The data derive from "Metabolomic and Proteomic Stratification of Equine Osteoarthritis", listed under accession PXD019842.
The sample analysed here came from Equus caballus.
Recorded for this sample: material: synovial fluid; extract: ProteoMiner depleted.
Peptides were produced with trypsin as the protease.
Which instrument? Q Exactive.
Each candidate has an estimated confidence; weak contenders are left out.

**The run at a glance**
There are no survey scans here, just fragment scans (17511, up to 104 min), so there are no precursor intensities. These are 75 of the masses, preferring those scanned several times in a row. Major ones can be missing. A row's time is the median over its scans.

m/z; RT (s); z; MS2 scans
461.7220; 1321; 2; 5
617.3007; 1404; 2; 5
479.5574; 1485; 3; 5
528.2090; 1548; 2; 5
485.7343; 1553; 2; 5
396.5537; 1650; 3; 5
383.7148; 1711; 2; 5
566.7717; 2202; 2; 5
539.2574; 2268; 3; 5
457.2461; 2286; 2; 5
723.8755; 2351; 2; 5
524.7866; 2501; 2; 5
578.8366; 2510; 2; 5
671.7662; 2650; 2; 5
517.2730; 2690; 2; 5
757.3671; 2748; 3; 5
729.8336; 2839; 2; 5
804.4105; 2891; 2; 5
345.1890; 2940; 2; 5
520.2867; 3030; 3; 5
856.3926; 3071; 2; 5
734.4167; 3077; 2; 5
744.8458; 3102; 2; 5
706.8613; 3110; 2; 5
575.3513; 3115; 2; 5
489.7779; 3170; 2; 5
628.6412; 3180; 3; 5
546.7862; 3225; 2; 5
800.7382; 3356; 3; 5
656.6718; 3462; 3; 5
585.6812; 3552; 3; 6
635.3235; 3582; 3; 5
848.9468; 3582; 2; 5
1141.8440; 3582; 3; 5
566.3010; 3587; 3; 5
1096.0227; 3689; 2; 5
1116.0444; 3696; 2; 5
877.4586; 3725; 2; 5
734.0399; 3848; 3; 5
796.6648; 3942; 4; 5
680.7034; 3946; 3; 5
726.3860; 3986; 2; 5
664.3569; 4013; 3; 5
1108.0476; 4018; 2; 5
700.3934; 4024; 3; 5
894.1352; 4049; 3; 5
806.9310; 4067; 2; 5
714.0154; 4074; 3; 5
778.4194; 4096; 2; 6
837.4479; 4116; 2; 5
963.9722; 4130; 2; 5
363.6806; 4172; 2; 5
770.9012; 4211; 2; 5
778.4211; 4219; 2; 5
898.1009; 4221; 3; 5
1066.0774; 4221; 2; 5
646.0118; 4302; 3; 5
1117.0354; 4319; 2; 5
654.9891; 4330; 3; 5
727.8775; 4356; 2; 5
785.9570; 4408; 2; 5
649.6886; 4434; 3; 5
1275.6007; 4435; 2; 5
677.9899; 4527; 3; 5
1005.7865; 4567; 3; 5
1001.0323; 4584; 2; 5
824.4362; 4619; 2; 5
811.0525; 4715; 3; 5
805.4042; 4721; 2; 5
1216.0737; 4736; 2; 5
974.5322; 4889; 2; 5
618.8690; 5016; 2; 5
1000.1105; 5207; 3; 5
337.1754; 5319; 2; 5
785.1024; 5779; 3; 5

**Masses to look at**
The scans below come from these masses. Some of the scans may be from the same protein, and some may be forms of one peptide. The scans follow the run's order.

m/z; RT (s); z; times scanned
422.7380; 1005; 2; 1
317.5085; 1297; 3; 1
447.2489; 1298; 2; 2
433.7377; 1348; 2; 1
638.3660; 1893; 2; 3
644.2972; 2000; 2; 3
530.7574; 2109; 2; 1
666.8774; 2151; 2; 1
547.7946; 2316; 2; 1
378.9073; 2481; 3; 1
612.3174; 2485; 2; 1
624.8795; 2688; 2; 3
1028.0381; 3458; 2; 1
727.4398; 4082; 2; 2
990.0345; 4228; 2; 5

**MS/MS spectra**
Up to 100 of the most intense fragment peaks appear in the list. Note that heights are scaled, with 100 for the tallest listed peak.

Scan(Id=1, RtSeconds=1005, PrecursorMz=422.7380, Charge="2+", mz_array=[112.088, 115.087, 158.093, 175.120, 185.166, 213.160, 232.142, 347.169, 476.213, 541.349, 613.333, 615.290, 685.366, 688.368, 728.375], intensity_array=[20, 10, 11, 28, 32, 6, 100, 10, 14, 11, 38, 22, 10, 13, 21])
Annotated peaks: 112.088 imm. R-NH3, 158.093 y1-NH3, 175.120 y1, 185.166 a2, 213.160 b2, 232.142 y2, 347.169 y3, 476.213 y4, 613.333 b5, 615.290 y5-NH3, 728.375 y6-NH3
Call: VLREDGR
Confidence in the match: near certain, 99%
Other contenders: -
From: C4a anaphylatoxin (LOC100059239, A0A9L0R7H5)

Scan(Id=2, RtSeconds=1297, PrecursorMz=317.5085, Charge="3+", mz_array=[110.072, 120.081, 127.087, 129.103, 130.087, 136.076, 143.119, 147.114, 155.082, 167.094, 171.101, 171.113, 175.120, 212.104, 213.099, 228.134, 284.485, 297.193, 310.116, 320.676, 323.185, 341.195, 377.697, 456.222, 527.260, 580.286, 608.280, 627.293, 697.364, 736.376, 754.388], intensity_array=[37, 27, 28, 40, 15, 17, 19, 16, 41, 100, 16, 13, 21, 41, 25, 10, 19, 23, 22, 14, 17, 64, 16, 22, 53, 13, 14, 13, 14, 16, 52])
Annotated peaks: 110.072 imm. H, 129.103 y1-H2O, 130.087 y1-NH3, 147.114 y1, 171.101 y2 2+, 212.104 internal-PGG, 228.134 internal-GGL, 284.485 y8 3+, 320.676 y5 2+, 323.185 y2-H2O, 341.195 y2, 377.697 y7 2+, 456.222 y3, 527.260 y4, 697.364 y6, 736.376 y7-H2O, 754.388 y7
Call: VPGGLADH[Carbamidomethyl]K
Confidence in the match: very likely, 90%
Other contenders: -
From: Decorin (DCN, O46542)

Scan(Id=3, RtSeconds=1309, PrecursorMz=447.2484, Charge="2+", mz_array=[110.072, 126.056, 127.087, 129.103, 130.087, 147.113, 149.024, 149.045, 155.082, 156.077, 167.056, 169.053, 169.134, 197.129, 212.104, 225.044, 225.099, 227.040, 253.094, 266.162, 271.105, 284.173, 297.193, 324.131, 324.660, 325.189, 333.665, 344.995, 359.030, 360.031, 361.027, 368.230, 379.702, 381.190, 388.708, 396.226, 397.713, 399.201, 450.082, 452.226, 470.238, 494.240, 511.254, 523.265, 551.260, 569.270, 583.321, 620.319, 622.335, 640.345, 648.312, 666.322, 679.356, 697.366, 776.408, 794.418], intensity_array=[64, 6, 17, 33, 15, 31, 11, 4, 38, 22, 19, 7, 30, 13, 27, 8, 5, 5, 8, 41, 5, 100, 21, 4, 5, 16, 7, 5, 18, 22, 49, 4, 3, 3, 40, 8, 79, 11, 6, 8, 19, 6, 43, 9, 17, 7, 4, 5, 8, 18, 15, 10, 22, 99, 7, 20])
Relative to scan 2, this peptide measures about 57.02 Da lighter. Recurring here: scan 2's y1. Shifted by that mass: that scan's y2 to 284.173, y3 to 399.201, y4 to 470.238, y6 to 640.345, y7 to 697.366.
Annotated peaks: 110.072 imm. H, 127.087 internal-PG-CO, 129.103 y1-H2O, 130.087 y1-NH3, 147.113 y1, 155.082 internal-PG, 169.134 a2, 197.129 b2, 212.104 internal-PGG, 225.099 internal-DH-CO, 253.094 internal-DH, 266.162 y2-H2O, 284.173 y2, 324.131 internal-ADH, 325.189 internal-PGGL, 381.190 y3-H2O, 388.708 y8-H2O 2+, 396.226 internal-PGGLA, 397.713 y8 2+, 399.201 y3, 452.226 y4-H2O, 470.238 y4, 511.254 internal-PGGLAD, 583.321 y5, 622.335 y6-H2O, 640.345 y6, 679.356 y7-H2O, 697.366 y7, 776.408 y8-H2O, 794.418 y8
Call: VPGGLADHK
Confidence in the match: near certain, 99%
Other contenders: -
From: Decorin (DCN, O46542)

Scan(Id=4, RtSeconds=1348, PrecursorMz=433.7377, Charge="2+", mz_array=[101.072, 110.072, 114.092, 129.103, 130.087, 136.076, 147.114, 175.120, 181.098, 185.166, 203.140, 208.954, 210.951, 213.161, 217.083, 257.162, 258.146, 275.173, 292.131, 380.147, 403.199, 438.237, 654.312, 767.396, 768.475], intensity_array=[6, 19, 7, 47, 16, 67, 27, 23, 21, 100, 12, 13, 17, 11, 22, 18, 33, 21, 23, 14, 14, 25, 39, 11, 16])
Annotated peaks: 101.072 imm. Q, 129.103 y1-H2O, 130.087 y1-NH3, 136.076 imm. Y, 147.114 y1, 185.166 a2, 213.161 b2, 217.083 internal-SE, 257.162 y2-H2O, 258.146 y2-NH3, 275.173 y2, 292.131 internal-YQ, 380.147 internal-SEY, 438.237 y3, 654.312 y5, 767.396 y6
Call: VISEYQK
Confidence in the match: near certain, 99%
Other contenders: -
From: N-acetylneuraminate-9-phosphate synthase (NANS, F6YM24)

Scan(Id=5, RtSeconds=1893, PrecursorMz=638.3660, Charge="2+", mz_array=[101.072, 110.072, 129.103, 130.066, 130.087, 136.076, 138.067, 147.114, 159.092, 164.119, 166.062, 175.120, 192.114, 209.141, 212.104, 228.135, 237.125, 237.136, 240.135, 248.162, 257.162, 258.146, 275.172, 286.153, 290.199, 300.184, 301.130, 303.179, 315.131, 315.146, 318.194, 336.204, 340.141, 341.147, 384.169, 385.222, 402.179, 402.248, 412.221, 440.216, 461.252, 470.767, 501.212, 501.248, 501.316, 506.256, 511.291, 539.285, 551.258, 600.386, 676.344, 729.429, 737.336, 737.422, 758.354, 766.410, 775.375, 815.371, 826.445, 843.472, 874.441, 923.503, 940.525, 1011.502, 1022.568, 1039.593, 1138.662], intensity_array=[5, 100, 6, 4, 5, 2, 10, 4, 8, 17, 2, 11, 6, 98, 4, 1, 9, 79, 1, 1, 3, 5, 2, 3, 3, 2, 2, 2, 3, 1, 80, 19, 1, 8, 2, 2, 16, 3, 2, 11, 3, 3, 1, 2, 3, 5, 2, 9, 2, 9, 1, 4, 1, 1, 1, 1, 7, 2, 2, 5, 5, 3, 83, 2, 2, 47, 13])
Annotated peaks: 101.072 imm. Q, 110.072 imm. H, 175.120 y1, 209.141 a2, 212.104 internal-PN, 228.135 internal-VQ, 237.136 b2, 286.153 y2-NH3, 303.179 y2, 318.194 b3-H2O, 336.204 b3, 341.147 internal-PNE, 385.222 y3-NH3, 402.248 y3, 440.216 internal-VPNE, 470.767 y8 2+, 501.316 y4, 511.291 y9-H2O 2+, 539.285 internal-PNEVV, 600.386 y5, 676.344 b6, 729.429 y6, 826.445 y7-NH3, 843.472 y7, 923.503 y8-NH3, 940.525 y8, 1022.568 y9-NH3, 1039.593 y9, 1138.662 y10
Call: HVVPNEVVVQR
Confidence in the match: near certain, 99%
Other contenders: -
From: Gelsolin (GSN, Q28372)

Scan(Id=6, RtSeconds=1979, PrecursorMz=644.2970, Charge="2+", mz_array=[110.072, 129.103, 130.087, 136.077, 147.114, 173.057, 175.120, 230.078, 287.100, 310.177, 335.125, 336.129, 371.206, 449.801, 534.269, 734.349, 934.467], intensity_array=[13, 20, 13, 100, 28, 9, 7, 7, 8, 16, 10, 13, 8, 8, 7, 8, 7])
Annotated peaks: no ion series assigned
Call: none found

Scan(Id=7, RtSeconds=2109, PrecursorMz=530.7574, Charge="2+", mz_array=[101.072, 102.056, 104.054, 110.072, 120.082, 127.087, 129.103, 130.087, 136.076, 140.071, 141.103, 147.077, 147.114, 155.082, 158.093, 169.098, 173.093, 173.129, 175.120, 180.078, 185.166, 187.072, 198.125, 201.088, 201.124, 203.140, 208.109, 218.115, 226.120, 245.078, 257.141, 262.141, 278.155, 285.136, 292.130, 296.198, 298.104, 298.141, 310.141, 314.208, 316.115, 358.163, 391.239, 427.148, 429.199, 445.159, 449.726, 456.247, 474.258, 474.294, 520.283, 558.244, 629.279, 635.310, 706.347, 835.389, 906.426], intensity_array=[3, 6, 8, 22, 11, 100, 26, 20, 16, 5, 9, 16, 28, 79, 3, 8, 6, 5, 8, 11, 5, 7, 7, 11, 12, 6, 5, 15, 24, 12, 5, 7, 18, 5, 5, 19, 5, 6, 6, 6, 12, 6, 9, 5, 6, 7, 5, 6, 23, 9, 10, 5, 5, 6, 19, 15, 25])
Annotated peaks: 102.056 imm. E, 104.054 imm. M, 127.087 a2, 129.103 y1-H2O, 130.087 y1-NH3, 141.103 internal-PA-CO, 147.114 y1, 155.082 b2, 169.098 internal-PA, 173.093 internal-AE-CO, 187.072 internal-AD, 198.125 a3, 201.088 internal-AE, 208.109 b3-H2O, 226.120 b3, 245.078 internal-DE, 278.155 y2, 298.104 internal-EAD-H2O, 298.141 internal-PAE, 316.115 internal-EAD, 358.163 internal-DEL, 391.239 y3, 429.199 internal-ADEL, 445.159 internal-EADE, 520.283 y4, 635.310 y5, 706.347 y6, 835.389 y7, 906.426 y8
Call: GPAEADELMK
Confidence in the match: near certain, 99%
Other contenders: -
From: Glucose-6-phosphate 1-dehydrogenase (G6PD, F7DMG5)

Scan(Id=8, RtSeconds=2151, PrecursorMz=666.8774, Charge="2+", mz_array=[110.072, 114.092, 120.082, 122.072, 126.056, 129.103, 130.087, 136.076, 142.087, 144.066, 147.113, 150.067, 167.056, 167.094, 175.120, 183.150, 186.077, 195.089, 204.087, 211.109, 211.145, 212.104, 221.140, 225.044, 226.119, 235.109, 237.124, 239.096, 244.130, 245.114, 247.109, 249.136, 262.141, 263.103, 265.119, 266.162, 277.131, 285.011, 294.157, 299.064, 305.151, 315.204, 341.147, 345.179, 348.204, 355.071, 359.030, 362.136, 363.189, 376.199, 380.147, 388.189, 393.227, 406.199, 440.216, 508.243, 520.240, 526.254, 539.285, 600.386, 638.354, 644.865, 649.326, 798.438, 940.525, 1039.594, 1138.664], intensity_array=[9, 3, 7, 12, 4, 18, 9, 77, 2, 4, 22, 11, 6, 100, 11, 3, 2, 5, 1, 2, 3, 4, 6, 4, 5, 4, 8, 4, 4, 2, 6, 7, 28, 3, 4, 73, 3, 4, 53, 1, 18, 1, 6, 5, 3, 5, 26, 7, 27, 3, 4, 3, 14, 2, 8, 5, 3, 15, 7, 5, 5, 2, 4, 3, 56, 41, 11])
Compared with scan 5, the neutral mass is about 57.02 Da heavier. Recurring here: that scan's y1, y5, y8, y9 and y10. Shifted by that mass: that scan's b2 to 294.157, b3 to 393.227.
Annotated peaks: 110.072 imm. H, 167.094 a1, 175.120 y1, 212.104 internal-PN, 266.162 a2, 294.157 b2, 341.147 internal-PNE, 393.227 b3, 440.216 internal-VPNE, 539.285 internal-PNEVV, 600.386 y5, 638.354 internal-PNEVVV, 940.525 y8, 1039.594 y9, 1138.664 y10
Call: H[Carbamidomethyl]VVPNEVVVQR
Confidence in the match: likely, 75%
Other contenders: [Carbamidomethyl]-HVVPNEVVVQR (long shot, 15%)
From: Gelsolin (GSN, Q28372)

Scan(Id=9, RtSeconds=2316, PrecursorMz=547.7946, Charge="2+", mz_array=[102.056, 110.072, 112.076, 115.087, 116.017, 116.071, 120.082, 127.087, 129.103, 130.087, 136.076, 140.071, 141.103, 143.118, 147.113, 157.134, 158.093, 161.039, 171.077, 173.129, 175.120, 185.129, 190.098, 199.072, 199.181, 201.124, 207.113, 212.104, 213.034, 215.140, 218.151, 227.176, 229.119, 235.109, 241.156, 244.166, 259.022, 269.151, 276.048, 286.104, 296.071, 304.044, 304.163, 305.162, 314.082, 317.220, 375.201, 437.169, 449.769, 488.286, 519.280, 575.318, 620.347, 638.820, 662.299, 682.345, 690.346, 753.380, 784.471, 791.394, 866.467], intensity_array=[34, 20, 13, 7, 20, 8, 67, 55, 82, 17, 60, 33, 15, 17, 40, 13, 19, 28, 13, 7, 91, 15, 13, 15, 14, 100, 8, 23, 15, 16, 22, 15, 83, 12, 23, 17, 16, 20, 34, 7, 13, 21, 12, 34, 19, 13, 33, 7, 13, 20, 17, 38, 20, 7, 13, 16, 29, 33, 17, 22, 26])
Annotated peaks: 102.056 imm. E, 129.103 y1-H2O, 130.087 y1-NH3, 136.076 imm. Y, 147.113 y1, 201.124 a2, 218.151 y2, 229.119 b2, 317.220 y3, 437.169 internal-AYSD, 519.280 y5, 682.345 y6, 753.380 y7, 866.467 y8
Call: VEIAYSDVAK
Confidence in the match: near certain, 99%
Other contenders: -
From: Chloride intracellular channel protein (CLIC4, A0A3Q2H514)

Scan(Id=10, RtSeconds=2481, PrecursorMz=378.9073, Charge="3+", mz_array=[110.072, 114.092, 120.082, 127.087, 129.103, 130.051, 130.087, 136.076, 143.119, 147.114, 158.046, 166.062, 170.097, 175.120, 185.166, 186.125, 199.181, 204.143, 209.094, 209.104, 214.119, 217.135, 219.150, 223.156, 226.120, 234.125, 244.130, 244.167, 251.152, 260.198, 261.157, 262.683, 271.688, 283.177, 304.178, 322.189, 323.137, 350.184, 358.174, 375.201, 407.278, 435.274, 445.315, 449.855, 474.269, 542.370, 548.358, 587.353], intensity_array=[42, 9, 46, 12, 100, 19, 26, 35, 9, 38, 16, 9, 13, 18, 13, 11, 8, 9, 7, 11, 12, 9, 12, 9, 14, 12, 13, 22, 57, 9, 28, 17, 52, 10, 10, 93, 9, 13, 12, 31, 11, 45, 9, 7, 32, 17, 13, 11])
Annotated peaks: 110.072 imm. H, 129.103 y1-H2O, 130.087 y1-NH3, 147.114 y1, 186.125 internal-VN-CO, 209.104 internal-HA, 214.119 internal-VN, 223.156 a2, 244.130 y2-NH3, 251.152 b2, 261.157 y2, 304.178 b3-H2O, 322.189 b3, 358.174 y3-NH3, 375.201 y3, 407.278 a4, 435.274 b4, 474.269 y4, 548.358 b5, 587.353 y5
Call: LHALILVNNK
Confidence in the match: near certain, 99%
Other contenders: -
From: Decorin (DCN, O46542)

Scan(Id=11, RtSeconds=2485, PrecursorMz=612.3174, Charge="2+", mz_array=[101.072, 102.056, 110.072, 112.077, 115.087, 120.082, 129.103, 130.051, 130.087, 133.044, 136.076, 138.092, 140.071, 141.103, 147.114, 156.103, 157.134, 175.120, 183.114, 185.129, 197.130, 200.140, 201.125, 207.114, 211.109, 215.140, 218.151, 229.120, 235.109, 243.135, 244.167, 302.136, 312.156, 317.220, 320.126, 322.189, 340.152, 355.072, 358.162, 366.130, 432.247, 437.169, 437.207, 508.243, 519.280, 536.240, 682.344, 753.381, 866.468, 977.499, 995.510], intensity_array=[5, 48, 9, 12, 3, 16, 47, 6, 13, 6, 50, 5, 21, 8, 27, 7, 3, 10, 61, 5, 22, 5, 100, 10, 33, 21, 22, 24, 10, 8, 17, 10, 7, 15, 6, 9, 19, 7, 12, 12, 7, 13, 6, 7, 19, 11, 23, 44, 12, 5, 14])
Compared with scan 9, this peptide measures about 129.05 Da heavier. Shared peaks include scan 9's y1, y2, y3, y5, y6, y7 and y8. Moved by the same mass: scan 9's b2 to 358.162 (b3 here).
Annotated peaks: 102.056 a1, 129.103 y1-H2O, 130.087 y1-NH3, 136.076 imm. Y, 147.114 y1, 157.134 internal-IA-CO, 185.129 internal-IA, 200.140 y2-H2O, 201.125 a2, 207.114 internal-AY-CO, 211.109 b2-H2O, 215.140 internal-EI-CO, 218.151 y2, 229.120 b2, 235.109 internal-AY, 243.135 internal-EI, 302.136 internal-SDV, 317.220 y3, 340.152 b3-H2O, 358.162 b3, 366.130 internal-YSD, 432.247 y4, 437.169 internal-AYSD, 519.280 y5, 682.344 y6, 753.381 y7, 866.468 y8, 977.499 y9-H2O, 995.510 y9
Call: EVEIAYSDVAK
Confidence in the match: near certain, 99%
Other contenders: -
From: Chloride intracellular channel protein (CLIC4, A0A3Q2H514)

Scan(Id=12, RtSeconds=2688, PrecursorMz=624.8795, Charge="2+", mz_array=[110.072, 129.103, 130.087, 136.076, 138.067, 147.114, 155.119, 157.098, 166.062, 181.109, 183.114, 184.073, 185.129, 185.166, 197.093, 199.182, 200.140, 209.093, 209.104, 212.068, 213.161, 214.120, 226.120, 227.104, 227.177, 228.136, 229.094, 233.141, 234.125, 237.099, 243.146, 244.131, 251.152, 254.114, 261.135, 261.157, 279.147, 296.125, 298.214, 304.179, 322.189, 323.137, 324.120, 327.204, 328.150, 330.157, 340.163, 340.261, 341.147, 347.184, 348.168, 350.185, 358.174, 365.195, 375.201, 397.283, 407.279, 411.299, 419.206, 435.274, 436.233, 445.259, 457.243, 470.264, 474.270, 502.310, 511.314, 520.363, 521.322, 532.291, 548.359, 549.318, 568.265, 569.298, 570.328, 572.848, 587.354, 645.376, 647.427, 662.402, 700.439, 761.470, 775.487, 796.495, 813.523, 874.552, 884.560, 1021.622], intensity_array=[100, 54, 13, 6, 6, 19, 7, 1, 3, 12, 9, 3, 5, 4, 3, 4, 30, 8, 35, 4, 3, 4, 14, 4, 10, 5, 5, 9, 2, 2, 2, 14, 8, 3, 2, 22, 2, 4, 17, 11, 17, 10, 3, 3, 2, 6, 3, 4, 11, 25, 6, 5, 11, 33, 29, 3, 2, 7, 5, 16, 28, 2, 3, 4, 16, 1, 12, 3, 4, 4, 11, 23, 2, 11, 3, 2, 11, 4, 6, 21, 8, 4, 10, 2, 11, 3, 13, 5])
Compared with scan 10, the neutral mass is about 114.04 Da heavier. Shared peaks include that scan's y1, y2, y3, y4 and y5. Shifted by that mass: that scan's b2 to 365.195 (b3 here), b3 to 436.233 (b4 here), b4 to 549.318 (b5 here), b5 to 662.402 (b6 here).
Annotated peaks: 110.072 imm. H, 129.103 y1-H2O, 130.087 y1-NH3, 147.114 y1, 181.109 internal-HA-CO, 185.129 internal-AL, 185.166 internal-LV-CO, 199.182 internal-LI-CO, 200.140 a2, 209.104 internal-HA, 213.161 internal-LV, 214.120 internal-VN, 227.177 internal-LI, 228.136 b2, 229.094 internal-NN, 243.146 y2-H2O, 244.131 y2-NH3, 251.152 internal-LH, 261.157 y2, 298.214 internal-ALI, 322.189 internal-LHA, 327.204 internal-LVN, 340.261 internal-LIL, 347.184 b3-H2O, 348.168 b3-NH3, 358.174 y3-NH3, 365.195 b3, 375.201 y3, 411.299 internal-ALIL, 419.206 b4-NH3, 435.274 internal-LHAL, 436.233 b4, 457.243 y4-NH3, 474.270 y4, 511.314 y9 2+, 521.322 a5, 532.291 b5-NH3, 549.318 b5, 570.328 y5-NH3, 587.354 y5, 645.376 b6-NH3, 662.402 b6, 700.439 y6, 775.487 b7, 796.495 y7-NH3, 813.523 y7, 874.552 b8, 884.560 y8, 1021.622 y9
Call: NLHALILVNNK
Confidence in the match: near certain, 99%
Other contenders: -
From: Decorin (DCN, O46542)

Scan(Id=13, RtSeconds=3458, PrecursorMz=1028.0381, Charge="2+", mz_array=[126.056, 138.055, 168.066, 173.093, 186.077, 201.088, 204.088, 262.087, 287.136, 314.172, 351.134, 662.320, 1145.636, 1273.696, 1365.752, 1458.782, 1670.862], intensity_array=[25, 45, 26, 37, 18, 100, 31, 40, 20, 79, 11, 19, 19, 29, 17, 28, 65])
Annotated peaks: 173.093 a2, 201.088 b2, 262.087 internal-TC[Carbamidomethyl], 314.172 b3, 351.134 y3, 662.320 y6, 1145.636 y10, 1273.696 y12, 1458.782 y14, 1670.862 y16
Call: AELAPDGQGATLRIPITC[Carbamidomethyl]TA
Confidence in the match: very likely, 90%
Other contenders: -
From: BPI fold containing family A member 2 (BPIFA2, F7DU87)

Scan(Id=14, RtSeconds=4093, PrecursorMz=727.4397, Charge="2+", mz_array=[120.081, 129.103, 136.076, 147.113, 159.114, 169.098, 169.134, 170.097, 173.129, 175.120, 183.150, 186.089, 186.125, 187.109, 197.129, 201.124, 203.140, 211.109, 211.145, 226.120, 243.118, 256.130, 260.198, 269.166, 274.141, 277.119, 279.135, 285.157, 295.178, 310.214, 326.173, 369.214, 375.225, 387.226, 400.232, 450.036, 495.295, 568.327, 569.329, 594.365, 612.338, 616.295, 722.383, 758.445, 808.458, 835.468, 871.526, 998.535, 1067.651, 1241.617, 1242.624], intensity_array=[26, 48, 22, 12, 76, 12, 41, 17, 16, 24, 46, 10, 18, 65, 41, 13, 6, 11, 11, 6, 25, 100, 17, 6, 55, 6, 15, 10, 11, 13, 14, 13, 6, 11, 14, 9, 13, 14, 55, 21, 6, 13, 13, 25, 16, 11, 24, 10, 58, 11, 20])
Annotated peaks: 129.103 y1-H2O, 147.113 y1, 159.114 a2, 169.098 b2-H2O, 169.134 internal-PV-CO, 173.129 internal-SL-CO, 183.150 internal-LP-CO, 186.089 internal-GQ, 187.109 b2, 197.129 internal-PV, 201.124 internal-SL, 211.145 internal-LP, 256.130 b3-H2O, 260.198 y2, 274.141 b3, 285.157 internal-GQV, 310.214 internal-LPV, 369.214 b4-H2O, 375.225 y3, 387.226 b4, 495.295 internal-PVIGQ, 594.365 internal-PVIGQV, 758.445 y7, 871.526 y8, 1067.651 y10
Call: SVSLPVIGQVVDLK
Confidence in the match: near certain, 99%
Other contenders: -
From: BPI fold containing family A member 2 (BPIFA2, F7DU87)

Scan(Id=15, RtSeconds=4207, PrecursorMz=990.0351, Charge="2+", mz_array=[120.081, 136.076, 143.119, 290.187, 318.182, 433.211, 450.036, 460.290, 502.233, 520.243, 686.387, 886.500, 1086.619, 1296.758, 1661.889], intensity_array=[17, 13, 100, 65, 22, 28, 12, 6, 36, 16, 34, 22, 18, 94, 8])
Annotated peaks: 120.081 imm. F, 136.076 imm. Y, 143.119 a1, 290.187 a2, 318.182 b2, 433.211 b3, 460.290 y4, 502.233 b4-H2O, 520.243 b4, 686.387 y6, 886.500 y8, 1086.619 y10, 1296.758 y12, 1661.889 y15
Call: [Carbamidomethyl]-LFDSYPITVTVPEVVSR
Confidence in the match: likely, 75%
Other contenders: something unlisted (long shot, 25%)
From: Clusterin (CLU, Q29482), if the peptide is right

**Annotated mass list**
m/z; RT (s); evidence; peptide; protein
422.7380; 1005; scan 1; VLREDGR; C4a anaphylatoxin (A0A9L0R7H5)
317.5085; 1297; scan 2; VPGGLADH[Carbamidomethyl]K; DCN
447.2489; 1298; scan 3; VPGGLADHK; DCN
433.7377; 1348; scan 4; VISEYQK; NANS
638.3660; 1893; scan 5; HVVPNEVVVQR; GSN
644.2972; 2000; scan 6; unassigned; -
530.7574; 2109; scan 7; GPAEADELMK; G6PD
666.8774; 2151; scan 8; H[Carbamidomethyl]VVPNEVVVQR (site uncertain); GSN
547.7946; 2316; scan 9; VEIAYSDVAK; CLIC4
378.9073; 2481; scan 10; LHALILVNNK; DCN
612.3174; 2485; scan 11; EVEIAYSDVAK; CLIC4
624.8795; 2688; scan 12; NLHALILVNNK; DCN
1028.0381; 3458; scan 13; AELAPDGQGATLRIPITC[Carbamidomethyl]TA; BPIFA2
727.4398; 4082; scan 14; SVSLPVIGQVVDLK; BPIFA2
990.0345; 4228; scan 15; [Carbamidomethyl]-LFDSYPITVTVPEVVSR (uncertain); CLU, if the peptide is right

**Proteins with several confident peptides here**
- Scans 2, 3, 10 and 12: 3 peptides of Decorin (DCN, O46542). These scans cover residues 107-117 and 285-293 of its 360 residues.
- Scans 9 and 11: 2 peptides of Chloride intracellular channel protein (CLIC4, A0A3Q2H514). These scans cover residues 239-249 of its 278 residues.
- Scans 13 and 14: 2 peptides of BPI fold containing family A member 2 (BPIFA2, F7DU87). These scans cover residues 114-147 of its 249 residues.